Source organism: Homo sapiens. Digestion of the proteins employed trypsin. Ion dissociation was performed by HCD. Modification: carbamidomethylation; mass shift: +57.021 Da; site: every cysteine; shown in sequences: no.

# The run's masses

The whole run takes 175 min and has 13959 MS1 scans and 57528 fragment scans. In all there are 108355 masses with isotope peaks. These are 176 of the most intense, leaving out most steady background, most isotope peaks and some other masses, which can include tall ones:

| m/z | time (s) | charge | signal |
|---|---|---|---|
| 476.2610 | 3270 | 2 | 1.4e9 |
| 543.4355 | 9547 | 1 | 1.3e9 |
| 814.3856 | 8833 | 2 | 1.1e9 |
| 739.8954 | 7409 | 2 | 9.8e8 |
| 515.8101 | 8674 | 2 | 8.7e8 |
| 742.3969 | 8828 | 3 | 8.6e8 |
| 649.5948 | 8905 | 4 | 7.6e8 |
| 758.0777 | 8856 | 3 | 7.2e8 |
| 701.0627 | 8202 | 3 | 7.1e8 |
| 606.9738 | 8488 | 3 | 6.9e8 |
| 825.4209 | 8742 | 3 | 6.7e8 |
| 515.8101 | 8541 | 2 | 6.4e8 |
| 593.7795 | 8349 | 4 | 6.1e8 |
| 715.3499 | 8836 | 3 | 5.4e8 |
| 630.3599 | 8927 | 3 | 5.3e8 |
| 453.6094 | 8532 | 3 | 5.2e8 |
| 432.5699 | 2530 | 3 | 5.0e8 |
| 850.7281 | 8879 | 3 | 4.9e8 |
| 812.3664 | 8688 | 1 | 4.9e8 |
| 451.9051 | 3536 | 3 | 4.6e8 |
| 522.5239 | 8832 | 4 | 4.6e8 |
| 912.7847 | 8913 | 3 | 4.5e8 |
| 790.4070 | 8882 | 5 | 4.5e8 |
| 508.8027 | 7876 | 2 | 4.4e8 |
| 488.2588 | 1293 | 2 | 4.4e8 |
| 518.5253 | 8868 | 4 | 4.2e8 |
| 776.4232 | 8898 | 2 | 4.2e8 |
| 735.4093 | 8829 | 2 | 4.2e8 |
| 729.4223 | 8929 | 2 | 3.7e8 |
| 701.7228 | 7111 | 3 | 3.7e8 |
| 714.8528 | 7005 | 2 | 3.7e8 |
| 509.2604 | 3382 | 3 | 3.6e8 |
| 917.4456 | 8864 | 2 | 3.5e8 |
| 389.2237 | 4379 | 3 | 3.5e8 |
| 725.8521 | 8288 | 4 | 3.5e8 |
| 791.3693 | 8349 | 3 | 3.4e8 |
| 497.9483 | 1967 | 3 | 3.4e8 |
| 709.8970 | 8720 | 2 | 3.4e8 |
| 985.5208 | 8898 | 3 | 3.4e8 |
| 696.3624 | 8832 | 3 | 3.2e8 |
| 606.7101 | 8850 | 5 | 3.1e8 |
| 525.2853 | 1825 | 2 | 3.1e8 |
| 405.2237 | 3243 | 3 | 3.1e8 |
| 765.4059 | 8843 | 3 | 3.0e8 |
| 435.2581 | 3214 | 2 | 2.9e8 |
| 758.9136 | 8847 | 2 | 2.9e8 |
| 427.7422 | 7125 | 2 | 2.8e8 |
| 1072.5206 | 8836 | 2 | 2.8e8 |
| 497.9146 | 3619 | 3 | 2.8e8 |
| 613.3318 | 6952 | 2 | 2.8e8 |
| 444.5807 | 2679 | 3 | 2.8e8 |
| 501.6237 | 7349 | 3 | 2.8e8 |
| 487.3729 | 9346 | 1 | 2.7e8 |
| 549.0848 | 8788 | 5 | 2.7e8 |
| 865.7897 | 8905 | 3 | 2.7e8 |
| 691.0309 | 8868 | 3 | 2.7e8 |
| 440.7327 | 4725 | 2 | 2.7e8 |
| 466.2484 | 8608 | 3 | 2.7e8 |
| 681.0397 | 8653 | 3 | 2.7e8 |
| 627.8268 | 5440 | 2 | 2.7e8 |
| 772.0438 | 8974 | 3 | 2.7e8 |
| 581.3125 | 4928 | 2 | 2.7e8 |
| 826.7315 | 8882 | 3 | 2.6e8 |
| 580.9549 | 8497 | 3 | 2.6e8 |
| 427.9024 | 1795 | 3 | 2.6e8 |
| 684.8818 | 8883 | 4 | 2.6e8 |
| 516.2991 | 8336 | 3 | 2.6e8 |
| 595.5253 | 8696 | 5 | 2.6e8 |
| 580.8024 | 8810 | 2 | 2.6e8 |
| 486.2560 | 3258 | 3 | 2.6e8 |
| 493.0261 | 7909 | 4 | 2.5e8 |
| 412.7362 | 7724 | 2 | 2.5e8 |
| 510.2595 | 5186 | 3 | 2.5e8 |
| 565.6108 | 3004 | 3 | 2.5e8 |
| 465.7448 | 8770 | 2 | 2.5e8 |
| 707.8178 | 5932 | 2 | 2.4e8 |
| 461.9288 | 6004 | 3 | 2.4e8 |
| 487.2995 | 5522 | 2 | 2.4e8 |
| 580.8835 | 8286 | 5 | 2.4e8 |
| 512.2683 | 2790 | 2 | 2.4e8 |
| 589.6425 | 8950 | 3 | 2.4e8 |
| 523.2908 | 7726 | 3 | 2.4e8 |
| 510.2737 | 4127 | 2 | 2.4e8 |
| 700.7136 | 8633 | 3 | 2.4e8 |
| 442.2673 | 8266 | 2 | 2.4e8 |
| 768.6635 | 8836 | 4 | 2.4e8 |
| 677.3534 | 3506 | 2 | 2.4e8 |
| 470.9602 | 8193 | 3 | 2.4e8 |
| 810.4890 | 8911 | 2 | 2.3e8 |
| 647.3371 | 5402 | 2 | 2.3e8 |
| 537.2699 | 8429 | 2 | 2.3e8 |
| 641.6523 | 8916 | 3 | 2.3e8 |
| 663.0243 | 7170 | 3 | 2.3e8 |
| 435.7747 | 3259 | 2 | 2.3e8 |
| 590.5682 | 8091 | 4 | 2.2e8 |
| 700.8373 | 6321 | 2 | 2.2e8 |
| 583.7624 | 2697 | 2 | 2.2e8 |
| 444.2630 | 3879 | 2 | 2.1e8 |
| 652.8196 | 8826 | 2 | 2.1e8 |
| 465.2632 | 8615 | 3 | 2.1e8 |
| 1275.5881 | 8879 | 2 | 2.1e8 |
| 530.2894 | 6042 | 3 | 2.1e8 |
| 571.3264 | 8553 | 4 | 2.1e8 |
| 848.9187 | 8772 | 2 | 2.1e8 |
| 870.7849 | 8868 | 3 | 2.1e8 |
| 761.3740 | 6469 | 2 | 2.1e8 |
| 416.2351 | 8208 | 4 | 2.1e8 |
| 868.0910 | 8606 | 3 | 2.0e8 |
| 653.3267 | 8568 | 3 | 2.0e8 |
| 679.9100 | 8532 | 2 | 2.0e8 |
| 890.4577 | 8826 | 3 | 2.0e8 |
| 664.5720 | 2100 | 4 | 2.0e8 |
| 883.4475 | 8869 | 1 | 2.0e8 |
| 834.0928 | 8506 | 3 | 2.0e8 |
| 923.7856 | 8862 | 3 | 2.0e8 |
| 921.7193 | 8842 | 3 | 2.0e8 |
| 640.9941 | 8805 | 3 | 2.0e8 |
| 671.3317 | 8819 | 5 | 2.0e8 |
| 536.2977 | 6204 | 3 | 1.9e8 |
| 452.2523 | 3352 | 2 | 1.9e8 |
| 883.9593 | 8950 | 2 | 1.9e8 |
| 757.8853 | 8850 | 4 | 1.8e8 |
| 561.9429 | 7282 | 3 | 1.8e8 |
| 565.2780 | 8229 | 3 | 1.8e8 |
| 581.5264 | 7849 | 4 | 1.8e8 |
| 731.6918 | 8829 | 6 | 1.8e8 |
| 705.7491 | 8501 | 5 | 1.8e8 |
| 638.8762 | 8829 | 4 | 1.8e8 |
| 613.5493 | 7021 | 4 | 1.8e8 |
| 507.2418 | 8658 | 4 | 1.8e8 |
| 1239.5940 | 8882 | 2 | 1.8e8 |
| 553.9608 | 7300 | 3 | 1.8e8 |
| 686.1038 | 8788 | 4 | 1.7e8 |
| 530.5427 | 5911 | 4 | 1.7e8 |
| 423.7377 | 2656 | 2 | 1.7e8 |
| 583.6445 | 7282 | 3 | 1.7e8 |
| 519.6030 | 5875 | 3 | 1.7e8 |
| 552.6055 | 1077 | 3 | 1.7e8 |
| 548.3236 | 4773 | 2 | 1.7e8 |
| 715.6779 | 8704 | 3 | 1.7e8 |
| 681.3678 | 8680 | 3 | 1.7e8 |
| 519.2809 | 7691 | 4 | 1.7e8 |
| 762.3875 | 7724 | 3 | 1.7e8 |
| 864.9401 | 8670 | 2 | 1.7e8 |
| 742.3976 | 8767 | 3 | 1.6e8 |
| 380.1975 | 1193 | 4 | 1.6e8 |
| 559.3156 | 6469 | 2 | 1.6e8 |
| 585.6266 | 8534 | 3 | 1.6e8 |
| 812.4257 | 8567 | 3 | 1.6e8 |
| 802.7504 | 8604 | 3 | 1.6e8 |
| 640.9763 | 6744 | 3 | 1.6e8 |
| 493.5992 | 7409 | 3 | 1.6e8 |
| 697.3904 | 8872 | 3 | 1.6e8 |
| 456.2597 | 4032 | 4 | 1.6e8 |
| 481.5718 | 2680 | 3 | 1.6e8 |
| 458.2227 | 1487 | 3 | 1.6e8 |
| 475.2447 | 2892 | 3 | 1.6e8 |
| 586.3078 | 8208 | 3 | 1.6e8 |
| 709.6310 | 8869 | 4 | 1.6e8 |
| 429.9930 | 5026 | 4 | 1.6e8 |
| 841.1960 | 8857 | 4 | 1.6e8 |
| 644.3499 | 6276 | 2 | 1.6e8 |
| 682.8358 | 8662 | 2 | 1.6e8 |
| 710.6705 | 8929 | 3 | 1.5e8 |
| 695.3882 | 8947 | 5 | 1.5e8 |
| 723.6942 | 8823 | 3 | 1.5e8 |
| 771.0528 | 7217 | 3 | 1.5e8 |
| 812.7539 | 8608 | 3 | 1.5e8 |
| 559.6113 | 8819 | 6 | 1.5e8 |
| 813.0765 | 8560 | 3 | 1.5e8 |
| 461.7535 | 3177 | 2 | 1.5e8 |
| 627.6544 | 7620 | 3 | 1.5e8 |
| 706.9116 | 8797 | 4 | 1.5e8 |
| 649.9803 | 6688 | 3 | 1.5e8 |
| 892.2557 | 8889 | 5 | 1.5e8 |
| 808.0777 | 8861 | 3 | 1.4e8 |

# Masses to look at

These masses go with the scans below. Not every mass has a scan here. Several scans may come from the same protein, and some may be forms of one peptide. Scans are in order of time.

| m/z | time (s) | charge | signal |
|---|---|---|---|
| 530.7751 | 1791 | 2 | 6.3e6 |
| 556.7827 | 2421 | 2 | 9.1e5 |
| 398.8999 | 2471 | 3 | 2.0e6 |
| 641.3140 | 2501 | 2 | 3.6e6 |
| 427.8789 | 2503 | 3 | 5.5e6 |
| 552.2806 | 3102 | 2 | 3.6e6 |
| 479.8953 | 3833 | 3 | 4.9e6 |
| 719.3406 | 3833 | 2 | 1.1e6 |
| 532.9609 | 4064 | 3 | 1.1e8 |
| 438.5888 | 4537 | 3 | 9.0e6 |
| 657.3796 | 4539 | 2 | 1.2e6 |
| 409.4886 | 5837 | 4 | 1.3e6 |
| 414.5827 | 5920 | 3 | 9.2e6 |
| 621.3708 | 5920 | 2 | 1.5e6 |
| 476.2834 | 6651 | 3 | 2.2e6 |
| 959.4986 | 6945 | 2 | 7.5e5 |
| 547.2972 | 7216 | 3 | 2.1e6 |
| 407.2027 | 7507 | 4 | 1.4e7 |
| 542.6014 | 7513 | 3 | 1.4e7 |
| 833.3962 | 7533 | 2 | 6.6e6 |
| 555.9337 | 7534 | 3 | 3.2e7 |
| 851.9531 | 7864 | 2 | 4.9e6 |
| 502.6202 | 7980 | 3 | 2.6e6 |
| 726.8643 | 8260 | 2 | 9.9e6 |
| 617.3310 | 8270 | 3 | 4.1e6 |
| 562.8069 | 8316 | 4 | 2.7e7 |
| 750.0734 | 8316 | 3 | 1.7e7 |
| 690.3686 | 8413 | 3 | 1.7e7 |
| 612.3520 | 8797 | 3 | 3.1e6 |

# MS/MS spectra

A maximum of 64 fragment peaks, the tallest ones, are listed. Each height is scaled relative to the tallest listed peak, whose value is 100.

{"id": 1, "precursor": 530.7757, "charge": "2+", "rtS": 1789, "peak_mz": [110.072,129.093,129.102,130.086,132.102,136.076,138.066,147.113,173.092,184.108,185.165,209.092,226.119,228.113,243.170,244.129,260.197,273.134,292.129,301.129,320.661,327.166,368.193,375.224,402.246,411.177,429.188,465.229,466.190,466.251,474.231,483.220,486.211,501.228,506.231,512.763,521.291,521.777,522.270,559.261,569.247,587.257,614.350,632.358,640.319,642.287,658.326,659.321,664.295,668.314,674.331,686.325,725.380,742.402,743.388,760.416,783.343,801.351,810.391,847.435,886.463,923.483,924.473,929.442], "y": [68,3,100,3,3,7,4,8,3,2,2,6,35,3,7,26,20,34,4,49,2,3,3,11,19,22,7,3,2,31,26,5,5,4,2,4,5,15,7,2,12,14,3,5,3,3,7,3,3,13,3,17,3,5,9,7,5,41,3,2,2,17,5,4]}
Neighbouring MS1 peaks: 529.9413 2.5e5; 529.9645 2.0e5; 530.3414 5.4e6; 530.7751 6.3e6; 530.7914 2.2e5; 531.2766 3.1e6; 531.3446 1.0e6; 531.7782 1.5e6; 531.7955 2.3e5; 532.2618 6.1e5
Assignments: 132.10 (y1 +L); 260.20 (y2 +K); 375.22 (y3 +D); 632.36 (y6 +GTV); 760.42 (y7 +Q); 923.48 (y8 +Y); 301.13 (b2 +HY); 429.19 (b3 +Q); 486.21 (b4 +G); 587.26 (b5 +T); 686.33 (b6 +V); 801.35 (b7 +D); 929.44 (b8 +K); 465.23 (b8++); 243.17 (y2-NH3); 614.35 (y6-H2O); 742.40 (y7-H2O); 743.39 (y7-NH3); 411.18 (b3-H2O); 569.25 (b5-H2O); 668.31 (b6-H2O); 783.34 (b7-H2O); 273.13 (a2); 559.26 (a5); 658.33 (a6); 244.13 (DK internal); 292.13 (YQ internal); 110.07 (imm(H)); 136.08 (imm(Y))
Plausible peptides:
#1 HYQGTVDKL 99%
Protein: Syntaxin-binding protein 1 (STXBP1, P61764)

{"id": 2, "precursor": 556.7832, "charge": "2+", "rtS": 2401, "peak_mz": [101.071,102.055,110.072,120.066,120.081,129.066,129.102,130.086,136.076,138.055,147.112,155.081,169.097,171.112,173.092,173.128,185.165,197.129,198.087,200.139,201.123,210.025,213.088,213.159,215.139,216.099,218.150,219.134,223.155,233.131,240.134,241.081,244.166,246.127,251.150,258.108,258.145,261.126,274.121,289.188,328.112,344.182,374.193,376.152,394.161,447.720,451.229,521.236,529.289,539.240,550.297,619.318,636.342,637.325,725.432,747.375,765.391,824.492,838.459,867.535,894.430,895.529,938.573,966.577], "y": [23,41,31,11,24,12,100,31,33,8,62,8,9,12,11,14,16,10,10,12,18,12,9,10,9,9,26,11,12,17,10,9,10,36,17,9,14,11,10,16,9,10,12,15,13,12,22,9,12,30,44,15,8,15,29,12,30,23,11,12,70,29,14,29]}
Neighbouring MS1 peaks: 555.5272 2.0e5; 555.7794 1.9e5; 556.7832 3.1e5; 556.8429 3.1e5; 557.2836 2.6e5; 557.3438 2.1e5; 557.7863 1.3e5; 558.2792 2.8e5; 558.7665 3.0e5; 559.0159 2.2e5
Assignments: 120.07 (y1 +T); 219.13 (y2 +V); 251.15 (b2 +HI); 451.23 (b4 +AE); 550.30 (b5 +V); 637.33 (b6 +S); 765.39 (b7 +Q); 894.43 (b8 +E); 447.72 (b8++); 102.06 (y1-H2O); 201.12 (y2-H2O); 619.32 (b6-H2O); 747.38 (b7-H2O); 374.19 (b7-H2O++); 223.16 (a2); 101.07 (imm(Q)); 110.07 (imm(H))
Plausible peptides:
#1 HIAEVSQEVT 99%
Protein: Syntaxin-binding protein 1 (STXBP1, P61764)

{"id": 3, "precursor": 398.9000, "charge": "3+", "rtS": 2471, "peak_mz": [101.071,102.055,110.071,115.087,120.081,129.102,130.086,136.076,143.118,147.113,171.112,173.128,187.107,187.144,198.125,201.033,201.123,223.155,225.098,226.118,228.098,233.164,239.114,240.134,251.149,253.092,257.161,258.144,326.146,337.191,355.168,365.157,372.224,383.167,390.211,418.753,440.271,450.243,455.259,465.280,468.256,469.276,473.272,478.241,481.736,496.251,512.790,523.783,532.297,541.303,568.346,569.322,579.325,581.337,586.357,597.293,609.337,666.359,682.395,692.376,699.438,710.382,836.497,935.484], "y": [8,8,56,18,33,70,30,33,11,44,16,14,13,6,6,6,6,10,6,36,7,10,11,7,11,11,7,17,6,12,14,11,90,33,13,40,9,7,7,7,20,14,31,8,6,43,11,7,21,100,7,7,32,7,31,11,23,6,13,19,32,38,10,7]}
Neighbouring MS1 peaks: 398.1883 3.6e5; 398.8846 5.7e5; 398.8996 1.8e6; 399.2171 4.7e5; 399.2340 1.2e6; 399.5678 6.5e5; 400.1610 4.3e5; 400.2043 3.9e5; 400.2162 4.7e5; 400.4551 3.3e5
Assignments: 147.11 (y1 +K); 372.22 (y3 +PQ); 473.27 (y4 +T); 586.36 (y5 +L); 699.44 (y6 +I); 836.50 (y7 +H); 418.75 (y7++); 469.28 (y8++ +T); 512.79 (y9++ +S); 541.30 (y10++ +G); 171.11 (b2 +IG); 258.14 (b3 +S); 496.25 (b5 +TH); 609.34 (b6 +I); 129.10 (y1-H2O); 130.09 (y1-NH3); 257.16 (y2-H2O); 455.26 (y4-H2O); 568.35 (y5-H2O); 532.30 (y10-H2O++); 240.13 (b3-H2O); 478.24 (b5-H2O); 143.12 (a2); 468.26 (a5); 581.34 (a6); 198.13 (PQ-CO internal); 223.16 (HI-CO internal); 226.12 (PQ internal); 239.11 (TH internal); 251.15 (HI internal); 326.15 (STH internal); 383.17 (GSTH internal); 465.28 (THIL internal); 101.07 (imm(Q)); 110.07 (imm(H))
Plausible peptides:
#1 IGSTHILTPQK 99%
Protein: Syntaxin-binding protein 1 (STXBP1, P61764)

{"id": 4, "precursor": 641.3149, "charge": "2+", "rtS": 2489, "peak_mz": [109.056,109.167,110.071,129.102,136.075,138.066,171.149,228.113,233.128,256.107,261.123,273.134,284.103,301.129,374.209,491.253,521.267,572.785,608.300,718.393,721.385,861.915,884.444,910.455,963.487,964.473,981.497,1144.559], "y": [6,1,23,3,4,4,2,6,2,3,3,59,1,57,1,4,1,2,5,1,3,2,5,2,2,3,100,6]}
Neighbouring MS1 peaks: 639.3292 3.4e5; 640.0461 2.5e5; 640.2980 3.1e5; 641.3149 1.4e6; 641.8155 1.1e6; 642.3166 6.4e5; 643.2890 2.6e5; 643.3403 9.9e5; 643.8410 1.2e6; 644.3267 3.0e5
Assignments: 521.27 (y5); 608.30 (y6 +S); 721.39 (y7 +I); 884.44 (y8 +Y); 981.50 (y9 +P); 491.25 (y9++); 1144.56 (y10 +Y); 572.79 (y10++); 301.13 (b2 +HY); 963.49 (y9-H2O); 964.47 (y9-NH3); 273.13 (a2); 233.13 (YP-CO internal); 261.12 (YP internal); 374.21 (PYI internal); 110.07 (imm(H)); 136.08 (imm(Y))
Plausible peptides:
#1 HYPYISTRSSA 99%
Protein: Syntaxin-binding protein 1 (STXBP1, P61764)

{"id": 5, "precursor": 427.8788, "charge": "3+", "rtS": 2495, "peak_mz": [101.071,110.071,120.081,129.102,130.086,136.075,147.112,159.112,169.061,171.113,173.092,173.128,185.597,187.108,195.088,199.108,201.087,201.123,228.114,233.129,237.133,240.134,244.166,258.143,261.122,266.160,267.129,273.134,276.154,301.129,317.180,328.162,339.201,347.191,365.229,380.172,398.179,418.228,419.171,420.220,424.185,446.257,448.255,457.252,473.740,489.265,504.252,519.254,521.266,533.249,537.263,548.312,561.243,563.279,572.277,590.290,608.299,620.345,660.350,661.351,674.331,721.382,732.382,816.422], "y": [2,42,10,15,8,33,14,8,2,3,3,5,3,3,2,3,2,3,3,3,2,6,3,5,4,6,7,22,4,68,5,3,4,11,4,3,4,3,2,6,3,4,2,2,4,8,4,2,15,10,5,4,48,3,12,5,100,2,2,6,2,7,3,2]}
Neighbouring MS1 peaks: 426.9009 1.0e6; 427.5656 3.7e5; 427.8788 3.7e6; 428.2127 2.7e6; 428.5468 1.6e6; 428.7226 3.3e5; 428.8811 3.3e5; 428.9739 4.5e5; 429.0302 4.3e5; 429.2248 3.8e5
The same neutral mass as scan 4, at another charge and at about the same time. The peaks in common include scan 4's b2, y5, y6 and y7.
Assignments: 420.22 (y4); 521.27 (y5 +T); 608.30 (y6 +S); 721.38 (y7 +I); 301.13 (b2 +HY); 398.18 (b3 +P); 561.24 (b4 +Y); 674.33 (b5 +I); 590.29 (y6-H2O); 380.17 (b3-H2O); 273.13 (a2); 533.25 (a4); 173.13 (IS-CO internal); 201.12 (IS internal); 233.13 (YP-CO internal); 261.12 (YP internal); 424.19 (YPY internal); 110.07 (imm(H)); 136.08 (imm(Y))
Plausible peptides:
#1 HYPYISTRSSA 99%
Protein: Syntaxin-binding protein 1 (STXBP1, P61764)

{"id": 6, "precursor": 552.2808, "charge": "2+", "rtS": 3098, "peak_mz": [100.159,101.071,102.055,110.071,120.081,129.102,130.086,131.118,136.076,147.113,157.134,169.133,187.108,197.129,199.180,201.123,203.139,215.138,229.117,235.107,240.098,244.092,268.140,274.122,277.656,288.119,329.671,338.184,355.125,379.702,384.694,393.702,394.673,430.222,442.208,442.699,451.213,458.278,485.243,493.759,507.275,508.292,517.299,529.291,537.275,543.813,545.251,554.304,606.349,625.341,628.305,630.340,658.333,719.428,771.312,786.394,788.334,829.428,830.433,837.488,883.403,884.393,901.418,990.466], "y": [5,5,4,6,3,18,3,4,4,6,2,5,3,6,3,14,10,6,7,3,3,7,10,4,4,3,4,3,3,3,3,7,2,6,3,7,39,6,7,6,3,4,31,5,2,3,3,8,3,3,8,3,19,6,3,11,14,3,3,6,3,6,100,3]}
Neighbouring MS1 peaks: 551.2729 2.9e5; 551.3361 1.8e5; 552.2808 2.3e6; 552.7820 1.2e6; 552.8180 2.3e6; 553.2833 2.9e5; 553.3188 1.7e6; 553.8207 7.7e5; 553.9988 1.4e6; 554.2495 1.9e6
Assignments: 203.14 (y2 +LA); 830.43 (y7); 990.47 (y8 +C); 274.12 (b2 +LC); 430.22 (b3 +R); 529.29 (b4 +V); 658.33 (b5 +E); 329.67 (b5++); 786.39 (b6 +Q); 393.70 (b6++); 901.42 (b7 +D); 451.21 (b7++); 384.69 (b6-H2O++); 883.40 (b7-H2O); 884.39 (b7-NH3); 442.21 (b7-H2O++); 442.70 (b7-NH3++); 630.34 (a5); 201.12 (VE-CO internal); 229.12 (VE internal); 244.09 (QD internal); 545.25 (CRVE internal); 101.07 (imm(Q)); 102.06 (imm(E))
Plausible peptides:
#1 LCRVEQDLA 99%
Protein: Syntaxin-binding protein 1 (STXBP1, P61764)

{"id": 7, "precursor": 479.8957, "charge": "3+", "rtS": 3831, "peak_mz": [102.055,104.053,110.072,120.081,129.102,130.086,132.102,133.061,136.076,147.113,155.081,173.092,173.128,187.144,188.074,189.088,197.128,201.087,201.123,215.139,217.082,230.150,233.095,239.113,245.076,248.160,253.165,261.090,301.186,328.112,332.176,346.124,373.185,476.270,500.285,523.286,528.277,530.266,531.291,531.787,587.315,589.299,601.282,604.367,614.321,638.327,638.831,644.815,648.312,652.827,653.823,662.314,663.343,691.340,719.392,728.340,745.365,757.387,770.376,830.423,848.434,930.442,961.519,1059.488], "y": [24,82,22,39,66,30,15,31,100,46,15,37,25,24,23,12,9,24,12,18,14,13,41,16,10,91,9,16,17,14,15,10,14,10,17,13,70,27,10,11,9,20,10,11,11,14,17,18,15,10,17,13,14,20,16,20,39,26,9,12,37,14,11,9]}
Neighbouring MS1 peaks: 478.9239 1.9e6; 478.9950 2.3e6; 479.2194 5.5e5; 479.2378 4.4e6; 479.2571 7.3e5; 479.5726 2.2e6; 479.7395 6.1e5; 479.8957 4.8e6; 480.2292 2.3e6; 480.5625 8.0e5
Assignments: 147.11 (y1 +K); 248.16 (y2 +T); 476.27 (y4 +LD); 604.37 (y5 +K); 719.39 (y6 +D); 848.43 (y7 +E); 961.52 (y8 +I); 531.79 (y9++ +T); 589.30 (y10++ +D); 653.82 (y11++ +E); 261.09 (b2 +ME); 129.10 (y1-H2O); 130.09 (y1-NH3); 230.15 (y2-H2O); 173.09 (y3-H2O++); 830.42 (y7-H2O); 644.82 (y11-H2O++); 233.10 (a2); 328.11 (EDT-H2O internal); 346.12 (EDT internal); 102.06 (imm(E)); 104.05 (imm(M))
Plausible peptides:
#1 MEDTIEDKLDTK 99%
Protein: Syntaxin-binding protein 1 (STXBP1, P61764)

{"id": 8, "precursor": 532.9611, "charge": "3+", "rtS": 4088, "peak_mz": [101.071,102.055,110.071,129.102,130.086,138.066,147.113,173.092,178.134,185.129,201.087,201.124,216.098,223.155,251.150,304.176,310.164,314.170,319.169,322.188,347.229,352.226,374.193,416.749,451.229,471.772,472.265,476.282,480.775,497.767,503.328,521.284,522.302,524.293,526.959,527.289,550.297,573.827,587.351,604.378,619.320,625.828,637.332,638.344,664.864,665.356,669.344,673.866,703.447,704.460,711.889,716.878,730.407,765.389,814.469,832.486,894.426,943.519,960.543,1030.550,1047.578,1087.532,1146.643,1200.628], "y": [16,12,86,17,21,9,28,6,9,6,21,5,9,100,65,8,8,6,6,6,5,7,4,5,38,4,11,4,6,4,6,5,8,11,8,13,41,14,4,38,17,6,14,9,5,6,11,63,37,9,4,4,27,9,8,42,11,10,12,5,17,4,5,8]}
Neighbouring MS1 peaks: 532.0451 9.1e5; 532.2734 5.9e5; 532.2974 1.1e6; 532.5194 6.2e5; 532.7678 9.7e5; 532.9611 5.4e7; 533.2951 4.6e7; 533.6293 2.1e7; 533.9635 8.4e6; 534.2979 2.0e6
Relative to scan 2, this peptide measures about 484.31 Da heavier. Recurring here: that scan's b2, b4, b5, b6, b7 and b8. Moved by the same mass: scan 2's y1 to 604.38 (y5 here), y2 to 703.45 (y6 here).
Assignments: 147.11 (y1 +K); 347.23 (y3 +SL); 503.33 (y4 +R); 604.38 (y5 +T); 703.45 (y6 +V); 352.23 (y6++); 832.49 (y7 +E); 416.75 (y7++); 960.54 (y8 +Q); 480.78 (y8++); 1047.58 (y9 +S); 524.29 (y9++); 1146.64 (y10 +V); 573.83 (y10++); 638.34 (y11++ +E); 673.87 (y12++ +A); 730.41 (y13++ +I); 251.15 (b2 +HI); 322.19 (b3 +A); 451.23 (b4 +E); 550.30 (b5 +V); 637.33 (b6 +S); 319.17 (b6++); 765.39 (b7 +Q); 894.43 (b8 +E); 625.83 (b11++ +VTR); 669.34 (b12++ +S); 129.10 (y1-H2O); 130.09 (y1-NH3); 587.35 (y5-NH3); 814.47 (y7-H2O); 943.52 (y8-NH3); 471.77 (y8-H2O++); 472.27 (y8-NH3++); 1030.55 (y9-NH3); 664.86 (y12-H2O++); 665.36 (y12-NH3++); 304.18 (b3-H2O); 619.32 (b6-H2O); 310.16 (b6-H2O++); 374.19 (b7-H2O++); 716.88 (b13-H2O++); 223.16 (a2); 522.30 (a5); 526.96 (prec-H2O+++); 527.29 (prec-NH3+++); 173.09 (AE-CO internal); 185.13 (IA internal); 201.09 (AE internal); 201.12 (VT internal); 216.10 (SQ internal); 314.17 (IAE internal); 101.07 (imm(Q)); 102.06 (imm(E)); 110.07 (imm(H))
Plausible peptides:
#1 HIAEVSQEVTRSLK 99%
Protein: Syntaxin-binding protein 1 (STXBP1, P61764)

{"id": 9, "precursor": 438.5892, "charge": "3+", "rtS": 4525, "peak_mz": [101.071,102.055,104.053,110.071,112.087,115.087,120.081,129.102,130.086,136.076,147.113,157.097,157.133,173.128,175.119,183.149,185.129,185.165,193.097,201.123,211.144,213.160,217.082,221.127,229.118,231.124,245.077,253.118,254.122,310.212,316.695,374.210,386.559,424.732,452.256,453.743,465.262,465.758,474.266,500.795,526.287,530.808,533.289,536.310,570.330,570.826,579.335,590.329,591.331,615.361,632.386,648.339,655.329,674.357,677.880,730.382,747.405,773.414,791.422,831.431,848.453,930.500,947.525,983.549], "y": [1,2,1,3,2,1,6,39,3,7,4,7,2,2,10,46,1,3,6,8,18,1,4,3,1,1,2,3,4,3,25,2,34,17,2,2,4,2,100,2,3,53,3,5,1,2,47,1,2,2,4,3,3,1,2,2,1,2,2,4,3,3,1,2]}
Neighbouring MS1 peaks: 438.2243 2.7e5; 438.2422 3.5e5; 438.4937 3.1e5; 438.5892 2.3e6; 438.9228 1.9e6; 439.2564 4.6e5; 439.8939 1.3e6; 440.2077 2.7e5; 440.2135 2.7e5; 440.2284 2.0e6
Assignments: 175.12 (y1 +R); 632.39 (y5); 316.70 (y5++); 747.41 (y6 +D); 374.21 (y6++); 848.45 (y7 +T); 424.73 (y7++); 947.53 (y8 +V); 474.27 (y8++); 530.81 (y9++ +I); 579.34 (y10++ +P); 386.56 (y10+++); 157.10 (b2 +GV); 983.55 (b10); 570.33 (b11++ +R); 615.36 (y5-NH3); 730.38 (y6-NH3); 831.43 (y7-NH3); 930.50 (y8-NH3); 465.26 (y8-H2O++); 465.76 (y8-NH3++); 570.83 (y10-NH3++); 129.10 (a2); 173.13 (VT-CO internal); 183.15 (PI-CO internal); 185.17 (IV-CO internal); 201.12 (VT internal); 211.14 (PI internal); 213.16 (IV internal); 217.08 (TD internal); 310.21 (VPI internal); 526.29 (PIVTD internal); 112.09 (imm(R-NH3))
Plausible peptides:
#1 GVPIVTDSTLRR 99%
Protein: Syntaxin-binding protein 1 (STXBP1, P61764)

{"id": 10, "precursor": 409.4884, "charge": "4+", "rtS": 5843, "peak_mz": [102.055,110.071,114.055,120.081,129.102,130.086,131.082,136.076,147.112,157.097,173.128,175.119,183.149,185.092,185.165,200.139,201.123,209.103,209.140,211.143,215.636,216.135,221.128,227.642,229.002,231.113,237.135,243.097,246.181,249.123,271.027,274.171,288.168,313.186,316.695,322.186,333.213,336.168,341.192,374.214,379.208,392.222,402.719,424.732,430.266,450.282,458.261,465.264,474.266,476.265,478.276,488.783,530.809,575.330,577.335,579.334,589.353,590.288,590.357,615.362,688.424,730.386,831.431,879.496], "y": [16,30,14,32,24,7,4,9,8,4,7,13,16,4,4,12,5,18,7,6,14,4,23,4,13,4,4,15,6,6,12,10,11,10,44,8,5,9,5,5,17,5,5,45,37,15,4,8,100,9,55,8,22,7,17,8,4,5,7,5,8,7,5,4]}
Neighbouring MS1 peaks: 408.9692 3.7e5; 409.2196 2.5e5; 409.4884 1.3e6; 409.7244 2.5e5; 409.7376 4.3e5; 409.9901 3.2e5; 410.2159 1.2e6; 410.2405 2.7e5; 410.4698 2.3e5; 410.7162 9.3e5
Compared with scan 9, this peptide measures about 321.18 Da heavier. The peaks in common include that scan's y1, y5++, y7++, y8++, y9++ and y10++. Shifted by that mass: that scan's b2 to 478.28 (b5 here).
Assignments: 175.12 (y1 +R); 316.70 (y5++); 424.73 (y7++ +TD); 474.27 (y8++ +V); 530.81 (y9++ +I); 579.33 (y10++ +P); 209.10 (b2 +AH); 322.19 (b3 +L); 379.21 (b4 +G); 478.28 (b5 +V); 575.33 (b6 +P); 288.17 (b6++); 615.36 (y5-NH3); 730.39 (y6-NH3); 831.43 (y7-NH3); 465.26 (y8-H2O++); 450.28 (a5); 129.10 (GV-CO internal); 157.10 (GV internal); 173.13 (VT-CO internal); 183.15 (PI-CO internal); 201.12 (VT internal); 211.14 (PI internal); 110.07 (imm(H))
Plausible peptides:
#1 AHLGVPIVTDSTLRR 99%
Protein: Syntaxin-binding protein 1 (STXBP1, P61764)

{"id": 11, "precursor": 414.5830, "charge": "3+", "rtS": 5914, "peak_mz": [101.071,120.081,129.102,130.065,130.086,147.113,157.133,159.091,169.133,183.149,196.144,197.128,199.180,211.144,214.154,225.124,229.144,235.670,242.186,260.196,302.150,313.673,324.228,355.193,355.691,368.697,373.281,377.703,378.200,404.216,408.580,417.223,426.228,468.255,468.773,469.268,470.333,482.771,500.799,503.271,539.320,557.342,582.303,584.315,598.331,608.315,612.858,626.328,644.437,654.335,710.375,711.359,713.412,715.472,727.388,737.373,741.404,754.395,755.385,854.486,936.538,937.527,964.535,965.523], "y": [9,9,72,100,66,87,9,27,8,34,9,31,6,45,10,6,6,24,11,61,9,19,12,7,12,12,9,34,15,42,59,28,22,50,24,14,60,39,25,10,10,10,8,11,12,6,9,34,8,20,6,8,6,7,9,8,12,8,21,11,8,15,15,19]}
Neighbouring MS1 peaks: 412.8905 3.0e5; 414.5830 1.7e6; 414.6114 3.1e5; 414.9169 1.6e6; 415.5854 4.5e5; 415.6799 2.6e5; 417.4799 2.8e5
Assignments: 147.11 (y1 +K); 260.20 (y2 +I); 373.28 (y3 +I); 470.33 (y4 +P); 235.67 (y4++); 500.80 (y8++); 557.34 (y9++ +L); 129.10 (y1-H2O); 130.09 (y1-NH3); 242.19 (y2-H2O); 225.12 (b2-NH3); 468.26 (b4-NH3); 654.34 (b5-NH3); 754.40 (b6-H2O); 755.39 (b6-NH3); 377.70 (b6-H2O++); 426.23 (b7-H2O++); 964.54 (b8-H2O); 965.52 (b8-NH3); 482.77 (b8-H2O++); 101.07 (a1); 214.15 (a2); 408.58 (prec-H2O+++); 183.15 (PI-CO internal); 211.14 (PI internal); 324.23 (PII internal); 159.09 (imm(W))
Plausible peptides:
#1 QLSRWTPIIK 99%
Protein: Syntaxin-binding protein 1 (STXBP1, P61764)

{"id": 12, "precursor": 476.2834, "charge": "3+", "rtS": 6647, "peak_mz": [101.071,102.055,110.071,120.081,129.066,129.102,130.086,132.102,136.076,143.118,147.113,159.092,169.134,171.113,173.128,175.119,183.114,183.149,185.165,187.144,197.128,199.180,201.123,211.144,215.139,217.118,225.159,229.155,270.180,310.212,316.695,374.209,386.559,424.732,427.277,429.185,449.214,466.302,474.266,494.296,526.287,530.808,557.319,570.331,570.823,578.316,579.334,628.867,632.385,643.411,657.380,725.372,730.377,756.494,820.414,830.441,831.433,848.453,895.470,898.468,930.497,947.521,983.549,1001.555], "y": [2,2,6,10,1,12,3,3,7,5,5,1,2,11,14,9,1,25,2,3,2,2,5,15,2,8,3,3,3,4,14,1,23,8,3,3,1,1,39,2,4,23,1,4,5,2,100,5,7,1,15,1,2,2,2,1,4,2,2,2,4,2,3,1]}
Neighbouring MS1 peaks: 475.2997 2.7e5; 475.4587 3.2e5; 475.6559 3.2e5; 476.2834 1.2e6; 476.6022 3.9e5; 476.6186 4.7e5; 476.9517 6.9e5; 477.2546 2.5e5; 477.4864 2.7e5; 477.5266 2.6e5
Compared with scan 9, this peptide measures about 113.08 Da heavier. Shared peaks include scan 9's y6++, y7, y7++, y8, y8++, y9++, y10++ and y10+++. Moved by the same mass: scan 9's b2 to 270.18 (b3 here).
Assignments: 175.12 (y1 +R); 632.39 (y5); 316.70 (y5++); 374.21 (y6++ +D); 848.45 (y7 +T); 424.73 (y7++); 947.52 (y8 +V); 474.27 (y8++); 530.81 (y9++ +I); 579.33 (y10++ +P); 386.56 (y10+++); 628.87 (y11++ +V); 657.38 (y12++ +G); 171.11 (b2 +LG); 270.18 (b3 +V); 427.28 (y3-NH3); 730.38 (y6-NH3); 830.44 (y7-H2O); 831.43 (y7-NH3); 930.50 (y8-NH3); 570.33 (y10-H2O++); 570.82 (y10-NH3++); 143.12 (a2); 169.13 (VP-CO internal); 173.13 (VT-CO internal); 183.11 (VT-H2O internal); 183.15 (PI-CO internal); 187.14 (TL-CO internal); 197.13 (VP internal); 201.12 (VT internal); 211.14 (PI internal); 215.14 (TL internal); 310.21 (VPI internal); 526.29 (PIVTD internal)
Plausible peptides:
#1 LGVPIVTDSTLRR 99%
Protein: Syntaxin-binding protein 1 (STXBP1, P61764)

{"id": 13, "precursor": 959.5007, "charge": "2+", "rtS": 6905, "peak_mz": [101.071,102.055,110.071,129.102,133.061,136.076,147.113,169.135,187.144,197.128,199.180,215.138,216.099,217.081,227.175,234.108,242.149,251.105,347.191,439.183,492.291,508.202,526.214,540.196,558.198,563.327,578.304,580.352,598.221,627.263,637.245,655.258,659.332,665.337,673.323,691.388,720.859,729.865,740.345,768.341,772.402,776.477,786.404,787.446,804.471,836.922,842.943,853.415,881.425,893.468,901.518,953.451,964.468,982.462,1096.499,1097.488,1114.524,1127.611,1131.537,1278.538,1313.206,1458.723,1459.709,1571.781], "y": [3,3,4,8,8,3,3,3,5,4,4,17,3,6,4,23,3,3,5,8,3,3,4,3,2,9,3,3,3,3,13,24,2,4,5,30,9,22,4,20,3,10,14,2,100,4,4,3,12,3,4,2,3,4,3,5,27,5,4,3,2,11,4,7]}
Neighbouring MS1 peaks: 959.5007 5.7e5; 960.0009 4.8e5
Assignments: 133.06 (y1 +N); 234.11 (y2 +T); 347.19 (y3 +I); 1114.52 (y10); 227.18 (b2 +LI); 492.29 (b4 +QH); 563.33 (b5 +A); 691.39 (b6 +Q); 804.47 (b7 +I); 901.52 (b8 +P); 1127.61 (b10 +PE); 665.34 (b12++ +DS); 1458.72 (b13 +E); 729.87 (b13++); 1571.78 (b14 +I); 786.40 (b14++); 842.94 (b15++ +I); 893.47 (b16++ +T); 216.10 (y2-H2O); 217.08 (y2-NH3); 659.33 (y6-NH3); 1096.50 (y10-H2O); 1097.49 (y10-NH3); 787.45 (b7-NH3); 720.86 (b13-H2O++); 199.18 (a2); 776.48 (a7); 187.14 (IT-CO internal); 197.13 (IT-H2O internal); 215.14 (IT internal); 242.15 (IQ internal); 439.18 (PPED internal); 526.21 (PPEDS internal); 558.20 (PEDSE internal); 655.26 (PPEDSE internal); 101.07 (imm(Q)); 102.06 (imm(E)); 110.07 (imm(H))
Plausible peptides:
#1 LIQHAQIPPEDSEIITN 99%
Protein: Syntaxin-binding protein 1 (STXBP1, P61764)

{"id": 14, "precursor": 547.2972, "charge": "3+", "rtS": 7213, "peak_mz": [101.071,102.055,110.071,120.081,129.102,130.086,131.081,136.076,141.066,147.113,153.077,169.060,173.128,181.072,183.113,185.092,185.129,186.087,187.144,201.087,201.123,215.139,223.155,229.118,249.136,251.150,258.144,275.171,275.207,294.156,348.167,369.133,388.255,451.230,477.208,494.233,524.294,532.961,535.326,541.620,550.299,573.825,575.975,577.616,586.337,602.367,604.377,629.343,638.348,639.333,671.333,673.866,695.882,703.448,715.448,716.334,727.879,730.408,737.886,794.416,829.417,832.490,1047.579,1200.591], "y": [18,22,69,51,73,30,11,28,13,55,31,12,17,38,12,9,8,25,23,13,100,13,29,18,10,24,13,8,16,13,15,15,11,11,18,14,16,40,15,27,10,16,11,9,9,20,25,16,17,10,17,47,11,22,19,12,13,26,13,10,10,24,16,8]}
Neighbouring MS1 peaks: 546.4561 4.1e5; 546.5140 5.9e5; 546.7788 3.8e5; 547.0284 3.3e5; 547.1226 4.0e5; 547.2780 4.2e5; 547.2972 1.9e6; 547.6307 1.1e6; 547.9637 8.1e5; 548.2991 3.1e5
Compared with scan 8, the neutral mass is about 43.01 Da heavier. Recurring here: that scan's y6, y7, y9, y9++, y10++, y11++, y12++ and y13++. Moved by the same mass: scan 8's b2 to 294.16, b4 to 494.23.
Assignments: 147.11 (y1 +K); 604.38 (y5); 703.45 (y6 +V); 832.49 (y7 +E); 1047.58 (y9 +SQ); 524.29 (y9++); 573.83 (y10++ +V); 638.35 (y11++ +E); 673.87 (y12++ +A); 730.41 (y13++ +I); 181.07 (b1 +[Carbamyl]-H); 294.16 (b2 +I); 494.23 (b4 +AE); 129.10 (y1-H2O); 130.09 (y1-NH3); 629.34 (y11-H2O++); 153.08 (a1); 541.62 (prec-NH3+++); 101.07 (imm(Q)); 102.06 (imm(E)); 110.07 (imm(H))
Plausible peptides:
#1 [Carbamyl]-HIAEVSQEVTRSLK 90%
Protein: Syntaxin-binding protein 1 (STXBP1, P61764)

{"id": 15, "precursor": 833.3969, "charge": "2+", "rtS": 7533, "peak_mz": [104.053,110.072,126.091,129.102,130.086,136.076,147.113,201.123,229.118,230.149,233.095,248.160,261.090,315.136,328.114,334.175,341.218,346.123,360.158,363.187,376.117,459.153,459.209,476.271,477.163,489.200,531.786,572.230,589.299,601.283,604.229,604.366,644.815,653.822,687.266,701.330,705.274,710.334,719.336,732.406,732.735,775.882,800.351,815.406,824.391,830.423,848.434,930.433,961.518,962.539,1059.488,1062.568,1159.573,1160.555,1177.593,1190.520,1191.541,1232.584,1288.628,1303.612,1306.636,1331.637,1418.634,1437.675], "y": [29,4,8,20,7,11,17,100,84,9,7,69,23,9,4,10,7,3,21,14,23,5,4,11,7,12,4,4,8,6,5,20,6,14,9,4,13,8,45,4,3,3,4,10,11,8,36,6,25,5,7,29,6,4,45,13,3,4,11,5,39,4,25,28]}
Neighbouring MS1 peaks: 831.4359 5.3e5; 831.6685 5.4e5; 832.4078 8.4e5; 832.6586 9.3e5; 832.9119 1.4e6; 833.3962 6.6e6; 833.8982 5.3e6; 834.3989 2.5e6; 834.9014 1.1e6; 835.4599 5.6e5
Compared with scan 7, the neutral mass is about 228.11 Da heavier. Recurring here: that scan's y2, y4, y5, y7, y8, y9++, y10++ and y11++. Moved by the same mass: scan 7's b2 to 489.20 (b4 here).
Assignments: 147.11 (y1 +K); 248.16 (y2 +T); 363.19 (y3 +D); 476.27 (y4 +L); 604.37 (y5 +K); 848.43 (y7 +ED); 961.52 (y8 +I); 1062.57 (y9 +T); 531.79 (y9++); 1177.59 (y10 +D); 589.30 (y10++); 1306.64 (y11 +E); 653.82 (y11++); 1437.68 (y12 +M); 719.34 (y12++); 775.88 (y13++ +I); 229.12 (b2 +DI); 360.16 (b3 +M); 489.20 (b4 +E); 604.23 (b5 +D); 705.27 (b6 +T); 1190.52 (b10); 1303.61 (b11 +L); 1418.63 (b12 +D); 129.10 (y1-H2O); 130.09 (y1-NH3); 230.15 (y2-H2O); 830.42 (y7-H2O); 1159.57 (y10-H2O); 1288.63 (y11-H2O); 644.82 (y11-H2O++); 710.33 (y12-H2O++); 687.27 (b6-H2O); 800.35 (b7-H2O); 201.12 (a2); 824.39 (prec-H2O++); 233.10 (ME-CO internal); 261.09 (ME internal); 328.11 (EDT-H2O internal); 346.12 (EDT internal); 376.12 (MED internal); 459.21 (EDTI internal); 477.16 (MEDT internal); 104.05 (imm(M))
Plausible peptides:
#1 DIMEDTIEDKLDTK 99%
Protein: Syntaxin-binding protein 1 (STXBP1, P61764)

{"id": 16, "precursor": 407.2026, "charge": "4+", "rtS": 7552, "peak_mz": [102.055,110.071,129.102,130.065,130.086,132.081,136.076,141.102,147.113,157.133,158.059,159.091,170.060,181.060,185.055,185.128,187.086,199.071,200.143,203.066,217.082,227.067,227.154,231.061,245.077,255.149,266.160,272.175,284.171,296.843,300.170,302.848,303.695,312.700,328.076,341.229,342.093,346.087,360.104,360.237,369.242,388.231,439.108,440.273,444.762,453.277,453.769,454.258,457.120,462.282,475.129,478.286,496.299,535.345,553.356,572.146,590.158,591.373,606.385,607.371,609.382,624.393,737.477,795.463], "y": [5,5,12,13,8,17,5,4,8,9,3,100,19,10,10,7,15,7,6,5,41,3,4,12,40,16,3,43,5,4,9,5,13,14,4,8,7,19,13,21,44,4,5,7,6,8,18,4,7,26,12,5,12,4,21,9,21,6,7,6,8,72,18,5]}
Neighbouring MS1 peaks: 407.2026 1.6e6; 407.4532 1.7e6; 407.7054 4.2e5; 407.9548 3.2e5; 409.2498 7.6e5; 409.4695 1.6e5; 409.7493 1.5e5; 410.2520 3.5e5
Assignments: 147.11 (y1 +K); 284.17 (y2 +H); 440.27 (y3 +R); 553.36 (y4 +L); 624.39 (y5 +A); 312.70 (y5++); 737.48 (y6 +I); 369.24 (y6++); 462.28 (y7++ +W); 245.08 (b2 +DE); 360.10 (b3 +D); 475.13 (b4 +D); 590.16 (b5 +D); 129.10 (y1-H2O); 130.09 (y1-NH3); 266.16 (y2-H2O); 535.35 (y4-H2O); 607.37 (y5-NH3); 453.77 (y7-NH3++); 227.07 (b2-H2O); 342.09 (b3-H2O); 457.12 (b4-H2O); 572.15 (b5-H2O); 217.08 (a2); 157.13 (IA-CO internal); 185.13 (IA internal); 203.07 (DD-CO internal); 231.06 (DD internal); 272.18 (LW-CO internal); 300.17 (LW internal); 341.23 (ALR internal); 346.09 (DDD internal); 478.29 (ALRH internal); 102.06 (imm(E)); 110.07 (imm(H)); 159.09 (imm(W))
Plausible peptides:
#1 DEDDDLWIALRHK 99%
Protein: Syntaxin-binding protein 1 (STXBP1, P61764)

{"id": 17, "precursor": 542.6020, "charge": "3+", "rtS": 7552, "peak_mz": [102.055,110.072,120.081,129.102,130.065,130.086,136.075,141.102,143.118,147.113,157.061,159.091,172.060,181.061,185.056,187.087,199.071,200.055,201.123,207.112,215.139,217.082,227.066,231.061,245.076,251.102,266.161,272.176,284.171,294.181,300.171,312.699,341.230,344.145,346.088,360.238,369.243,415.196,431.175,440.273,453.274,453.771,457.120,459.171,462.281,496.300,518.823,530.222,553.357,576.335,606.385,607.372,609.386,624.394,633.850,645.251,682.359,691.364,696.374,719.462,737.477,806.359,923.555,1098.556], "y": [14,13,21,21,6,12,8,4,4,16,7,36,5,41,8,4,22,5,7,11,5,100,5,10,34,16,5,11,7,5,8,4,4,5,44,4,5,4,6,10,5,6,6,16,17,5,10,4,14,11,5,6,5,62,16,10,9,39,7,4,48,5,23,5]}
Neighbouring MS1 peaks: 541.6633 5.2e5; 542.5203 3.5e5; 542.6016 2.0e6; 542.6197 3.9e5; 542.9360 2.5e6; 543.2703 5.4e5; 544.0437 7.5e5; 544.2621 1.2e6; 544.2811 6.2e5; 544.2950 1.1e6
Same neutral mass as scan 16, at another charge and at about the same time. Shared peaks include scan 16's y2, y3, y4, y5, y5++, y6, y6++ and y7++.
Assignments: 147.11 (y1 +K); 284.17 (y2 +H); 440.27 (y3 +R); 553.36 (y4 +L); 624.39 (y5 +A); 312.70 (y5++); 737.48 (y6 +I); 369.24 (y6++); 923.56 (y7 +W); 462.28 (y7++); 518.82 (y8++ +L); 576.34 (y9++ +D); 633.85 (y10++ +D); 691.36 (y11++ +D); 245.08 (b2 +DE); 129.10 (y1-H2O); 130.09 (y1-NH3); 266.16 (y2-H2O); 607.37 (y5-NH3); 453.77 (y7-NH3++); 682.36 (y11-H2O++); 227.07 (b2-H2O); 457.12 (b4-H2O); 217.08 (a2); 231.06 (DD internal); 272.18 (LW-CO internal); 300.17 (LW internal); 341.23 (ALR internal); 344.15 (DDL internal); 346.09 (DDD internal); 415.20 (DLW internal); 459.17 (DDDL internal); 530.22 (DDLW internal); 102.06 (imm(E)); 110.07 (imm(H)); 159.09 (imm(W))
Plausible peptides:
#1 DEDDDLWIALRHK 99%
Protein: Syntaxin-binding protein 1 (STXBP1, P61764)

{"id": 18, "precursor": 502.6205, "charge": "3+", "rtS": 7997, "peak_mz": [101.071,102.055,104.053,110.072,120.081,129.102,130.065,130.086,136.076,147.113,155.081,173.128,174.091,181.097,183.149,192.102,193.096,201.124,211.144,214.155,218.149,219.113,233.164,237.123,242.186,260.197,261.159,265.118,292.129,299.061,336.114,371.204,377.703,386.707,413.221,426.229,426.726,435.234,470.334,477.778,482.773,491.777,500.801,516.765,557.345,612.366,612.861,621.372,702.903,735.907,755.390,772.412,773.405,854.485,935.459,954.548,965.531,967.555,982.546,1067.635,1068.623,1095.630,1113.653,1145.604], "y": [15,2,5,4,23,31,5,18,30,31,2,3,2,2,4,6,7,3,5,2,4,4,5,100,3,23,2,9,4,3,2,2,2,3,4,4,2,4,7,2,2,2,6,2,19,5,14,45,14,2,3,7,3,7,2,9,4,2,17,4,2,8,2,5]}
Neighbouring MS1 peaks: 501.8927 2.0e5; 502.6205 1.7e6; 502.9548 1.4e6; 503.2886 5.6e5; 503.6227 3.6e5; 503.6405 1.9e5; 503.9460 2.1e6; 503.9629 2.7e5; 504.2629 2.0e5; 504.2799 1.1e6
Relative to scan 11, this peptide measures about 264.11 Da heavier. Recurring here: scan 11's y1, y2, y4, y8++ and y9++.
Assignments: 147.11 (y1 +K); 260.20 (y2 +I); 470.33 (y4 +PI); 500.80 (y8++); 557.35 (y9++ +L); 621.37 (y10++ +Q); 702.90 (y11++ +Y); 265.12 (b2 +TY); 129.10 (y1-H2O); 130.09 (y1-NH3); 242.19 (y2-H2O); 612.37 (y10-H2O++); 612.86 (y10-NH3++); 237.12 (a2); 173.13 (LS-CO internal); 183.15 (PI-CO internal); 201.12 (LS internal); 211.14 (PI internal); 292.13 (YQ internal); 101.07 (imm(Q)); 136.08 (imm(Y))
Plausible peptides:
#1 TYQLSRWTPIIK 99%
Protein: Syntaxin-binding protein 1 (STXBP1, P61764)

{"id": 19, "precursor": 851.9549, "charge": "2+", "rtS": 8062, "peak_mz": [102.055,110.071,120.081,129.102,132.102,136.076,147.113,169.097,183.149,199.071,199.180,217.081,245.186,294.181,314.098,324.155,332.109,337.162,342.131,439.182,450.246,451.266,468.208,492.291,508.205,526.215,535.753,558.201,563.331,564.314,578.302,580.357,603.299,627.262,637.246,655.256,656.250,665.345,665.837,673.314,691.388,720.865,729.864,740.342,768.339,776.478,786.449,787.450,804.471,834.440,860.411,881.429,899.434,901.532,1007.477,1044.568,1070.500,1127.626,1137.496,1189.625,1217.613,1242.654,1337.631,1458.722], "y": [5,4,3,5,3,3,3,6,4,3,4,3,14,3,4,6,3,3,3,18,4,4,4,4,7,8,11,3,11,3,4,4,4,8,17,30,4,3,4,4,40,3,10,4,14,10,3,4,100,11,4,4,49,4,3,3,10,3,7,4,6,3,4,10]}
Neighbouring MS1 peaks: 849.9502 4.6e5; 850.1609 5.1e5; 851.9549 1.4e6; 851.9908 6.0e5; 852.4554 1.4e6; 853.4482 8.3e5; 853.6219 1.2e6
Relative to scan 13, the neutral mass is about 215.09 Da lighter. Recurring here: scan 13's b5, b6, b7, b8, b10, b12++, b13 and b13++. Shifted by that mass: scan 13's y3 to 132.10 (y1 here), y10 to 899.43 (y8 here).
Assignments: 132.10 (y1 +I); 245.19 (y2 +I); 899.43 (y8); 492.29 (b4); 563.33 (b5 +A); 691.39 (b6 +Q); 804.47 (b7 +I); 901.53 (b8 +P); 451.27 (b8++); 1127.63 (b10 +PE); 564.31 (b10++); 1242.65 (b11 +D); 665.35 (b12++ +S); 1458.72 (b13 +E); 729.86 (b13++); 881.43 (y8-H2O); 665.84 (y12-H2O++); 787.45 (b7-NH3); 720.87 (b13-H2O++); 199.18 (a2); 776.48 (a7); 199.07 (SE-H2O internal); 217.08 (SE internal); 314.10 (EDS-H2O internal); 324.16 (PPE internal); 332.11 (EDS internal); 337.16 (QHA internal); 342.13 (PED internal); 439.18 (PPED internal); 450.25 (IQHA internal); 526.22 (PPEDS internal); 558.20 (PEDSE internal); 655.26 (PPEDSE internal); 102.06 (imm(E)); 110.07 (imm(H))
Plausible peptides:
#1 LIQHAQIPPEDSEII 99%
Protein: Syntaxin-binding protein 1 (STXBP1, P61764)

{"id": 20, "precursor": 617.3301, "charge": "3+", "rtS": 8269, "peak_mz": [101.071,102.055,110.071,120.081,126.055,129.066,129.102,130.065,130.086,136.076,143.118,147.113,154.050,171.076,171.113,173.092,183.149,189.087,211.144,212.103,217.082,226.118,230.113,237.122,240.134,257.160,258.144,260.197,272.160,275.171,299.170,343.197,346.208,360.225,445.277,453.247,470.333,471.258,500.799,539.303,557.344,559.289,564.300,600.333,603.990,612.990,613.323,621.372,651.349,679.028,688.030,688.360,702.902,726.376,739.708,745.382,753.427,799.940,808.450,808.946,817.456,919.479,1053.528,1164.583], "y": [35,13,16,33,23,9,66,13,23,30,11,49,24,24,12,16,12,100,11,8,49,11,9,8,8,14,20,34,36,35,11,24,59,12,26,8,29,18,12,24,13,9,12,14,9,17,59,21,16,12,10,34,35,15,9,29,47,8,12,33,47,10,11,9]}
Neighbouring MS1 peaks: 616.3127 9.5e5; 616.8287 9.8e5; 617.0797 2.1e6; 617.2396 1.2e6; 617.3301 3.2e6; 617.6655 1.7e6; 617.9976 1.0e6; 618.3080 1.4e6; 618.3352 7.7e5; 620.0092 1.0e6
Relative to scan 18, the neutral mass is about 344.13 Da heavier. The peaks in common include that scan's y1, y2, y4, y8++, y9++, y10++ and y11++.
Assignments: 147.11 (y1 +K); 260.20 (y2 +I); 470.33 (y4 +PI); 500.80 (y8++); 557.34 (y9++ +L); 621.37 (y10++ +Q); 702.90 (y11++ +Y); 753.43 (y12++ +T); 817.46 (y13++ +Q); 217.08 (b2 +SE); 129.10 (y1-H2O); 130.09 (y1-NH3); 808.45 (y13-H2O++); 808.95 (y13-NH3++); 189.09 (a2); 101.07 (imm(Q)); 102.06 (imm(E)); 136.08 (imm(Y))
Plausible peptides:
#1 SEQTYQLSRWTPIIK 99%
Protein: Syntaxin-binding protein 1 (STXBP1, P61764)

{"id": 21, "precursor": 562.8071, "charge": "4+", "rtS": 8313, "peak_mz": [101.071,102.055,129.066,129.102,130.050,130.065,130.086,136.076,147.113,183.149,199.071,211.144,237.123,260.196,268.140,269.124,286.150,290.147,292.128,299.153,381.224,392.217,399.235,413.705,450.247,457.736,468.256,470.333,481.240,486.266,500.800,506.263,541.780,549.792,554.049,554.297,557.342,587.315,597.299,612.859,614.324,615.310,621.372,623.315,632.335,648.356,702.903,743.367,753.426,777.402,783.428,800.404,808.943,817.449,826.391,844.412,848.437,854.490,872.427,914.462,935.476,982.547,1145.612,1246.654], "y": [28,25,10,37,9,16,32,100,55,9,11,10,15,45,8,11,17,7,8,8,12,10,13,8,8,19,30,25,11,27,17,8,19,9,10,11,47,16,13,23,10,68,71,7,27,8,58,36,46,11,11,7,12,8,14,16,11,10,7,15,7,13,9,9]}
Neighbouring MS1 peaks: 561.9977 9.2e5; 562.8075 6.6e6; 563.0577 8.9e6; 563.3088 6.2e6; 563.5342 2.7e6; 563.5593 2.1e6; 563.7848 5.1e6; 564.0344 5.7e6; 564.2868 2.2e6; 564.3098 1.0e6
Relative to scan 20, the neutral mass is about 398.23 Da heavier. Recurring here: scan 20's y2, y4, y8++, y9++, y10++, y11++, y12++ and y13++. Shifted by that mass: scan 20's b2 to 615.31 (b5 here).
Assignments: 147.11 (y1 +K); 260.20 (y2 +I); 470.33 (y4 +PI); 500.80 (y8++); 557.34 (y9++ +L); 621.37 (y10++ +Q); 702.90 (y11++ +Y); 753.43 (y12++ +T); 817.45 (y13++ +Q); 286.15 (b2 +ER); 399.24 (b3 +I); 486.27 (b4 +S); 615.31 (b5 +E); 743.37 (b6 +Q); 844.41 (b7 +T); 129.10 (y1-H2O); 130.09 (y1-NH3); 612.86 (y10-NH3++); 808.94 (y13-NH3++); 268.14 (b2-H2O); 269.12 (b2-NH3); 381.22 (b3-H2O); 468.26 (b4-H2O); 597.30 (b5-H2O); 299.15 (b5-H2O++); 413.71 (b7-H2O++); 102.06 (a1); 587.32 (a5); 183.15 (PI-CO internal); 211.14 (PI internal); 292.13 (YQ internal); 506.26 (TYQL internal); 101.07 (imm(Q)); 136.08 (imm(Y))
Plausible peptides:
#1 ERISEQTYQLSRWTPIIK 99%
Protein: Syntaxin-binding protein 1 (STXBP1, P61764)
Apparently also in the isolation window: HRGYLGVMPAYSAAEDALTTK, 4+, precursor 563.53. Ions: 648.36 (y6); 777.40 (y7); 783.43 (b7); 848.44 (y8); 914.46 (b8)

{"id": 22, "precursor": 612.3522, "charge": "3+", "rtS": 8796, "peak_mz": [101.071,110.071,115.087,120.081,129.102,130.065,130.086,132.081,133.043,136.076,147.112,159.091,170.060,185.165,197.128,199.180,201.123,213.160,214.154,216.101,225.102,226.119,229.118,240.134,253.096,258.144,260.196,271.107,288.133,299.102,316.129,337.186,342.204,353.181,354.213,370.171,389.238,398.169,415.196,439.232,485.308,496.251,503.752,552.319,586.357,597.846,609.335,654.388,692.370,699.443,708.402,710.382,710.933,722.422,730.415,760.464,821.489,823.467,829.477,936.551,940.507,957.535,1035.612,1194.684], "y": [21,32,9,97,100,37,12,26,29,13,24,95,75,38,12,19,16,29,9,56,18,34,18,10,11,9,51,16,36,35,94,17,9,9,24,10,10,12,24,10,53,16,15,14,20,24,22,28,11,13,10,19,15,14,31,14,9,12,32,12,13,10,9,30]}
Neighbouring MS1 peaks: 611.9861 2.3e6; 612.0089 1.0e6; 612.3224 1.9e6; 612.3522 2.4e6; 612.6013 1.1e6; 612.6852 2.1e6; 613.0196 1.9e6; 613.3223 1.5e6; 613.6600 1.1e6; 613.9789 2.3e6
Assignments: 260.20 (y2 +KL); 485.31 (y4 +PQ); 586.36 (y5 +T); 699.44 (y6 +L); 1194.68 (y11); 597.85 (y11++); 654.39 (y12++ +I); 710.93 (y13++ +L); 760.46 (y14++ +V); 316.13 (b2 +WE); 415.20 (b3 +V); 288.13 (a2); 240.13 (IGS-H2O internal); 258.14 (IGS internal); 342.20 (EVL internal); 354.21 (PQK internal); 439.23 (STHI internal); 101.07 (imm(Q)); 110.07 (imm(H)); 159.09 (imm(W))
Plausible peptides:
#1 WEVLIGSTHILTPQKL 99%
Protein: Syntaxin-binding protein 1 (STXBP1, P61764)

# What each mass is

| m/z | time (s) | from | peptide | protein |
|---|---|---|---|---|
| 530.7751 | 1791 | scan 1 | HYQGTVDKL | STXBP1 |
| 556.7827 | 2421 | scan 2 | HIAEVSQEVT | STXBP1 |
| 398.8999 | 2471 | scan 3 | IGSTHILTPQK | STXBP1 |
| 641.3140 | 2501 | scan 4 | HYPYISTRSSA | STXBP1 |
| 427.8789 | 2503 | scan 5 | HYPYISTRSSA | STXBP1 |
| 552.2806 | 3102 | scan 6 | LCRVEQDLA | STXBP1 |
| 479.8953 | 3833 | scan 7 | MEDTIEDKLDTK | STXBP1 |
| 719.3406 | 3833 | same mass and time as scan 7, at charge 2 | MEDTIEDKLDTK | STXBP1 |
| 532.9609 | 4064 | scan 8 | HIAEVSQEVTRSLK | STXBP1 |
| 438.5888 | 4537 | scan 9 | GVPIVTDSTLRR | STXBP1 |
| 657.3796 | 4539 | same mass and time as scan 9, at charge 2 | GVPIVTDSTLRR | STXBP1 |
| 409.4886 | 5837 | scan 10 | AHLGVPIVTDSTLRR | STXBP1 |
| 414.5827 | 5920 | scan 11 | QLSRWTPIIK | STXBP1 |
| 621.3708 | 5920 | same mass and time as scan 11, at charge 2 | QLSRWTPIIK | STXBP1 |
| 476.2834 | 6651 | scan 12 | LGVPIVTDSTLRR | STXBP1 |
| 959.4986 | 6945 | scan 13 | LIQHAQIPPEDSEIITN | STXBP1 |
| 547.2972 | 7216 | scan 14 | [Carbamyl]-HIAEVSQEVTRSLK | STXBP1 |
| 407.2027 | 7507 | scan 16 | DEDDDLWIALRHK | STXBP1 |
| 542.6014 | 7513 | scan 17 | DEDDDLWIALRHK | STXBP1 |
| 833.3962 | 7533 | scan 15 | DIMEDTIEDKLDTK | STXBP1 |
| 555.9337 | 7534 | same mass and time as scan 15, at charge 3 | DIMEDTIEDKLDTK | STXBP1 |
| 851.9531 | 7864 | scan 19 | LIQHAQIPPEDSEII | STXBP1 |
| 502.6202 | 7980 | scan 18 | TYQLSRWTPIIK | STXBP1 |
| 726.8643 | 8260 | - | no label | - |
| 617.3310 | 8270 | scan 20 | SEQTYQLSRWTPIIK | STXBP1 |
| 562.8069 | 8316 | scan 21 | ERISEQTYQLSRWTPIIK | STXBP1 |
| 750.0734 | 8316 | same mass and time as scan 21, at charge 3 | ERISEQTYQLSRWTPIIK | STXBP1 |
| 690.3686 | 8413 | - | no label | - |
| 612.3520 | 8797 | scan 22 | WEVLIGSTHILTPQKL | STXBP1 |

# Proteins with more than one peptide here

- Scans 1, 2, 3, 4, 5, 6, 7, 8, 9, 10, 11, 12, 13, 14, 15, 16, 17, 18, 19, 20, 21 and 22: 19 peptides of Syntaxin-binding protein 1 (STXBP1, P61764). These scans cover residues 282-308, 357-373, 426-442, 444-458, 466-508 and 563-578 of its 594 residues.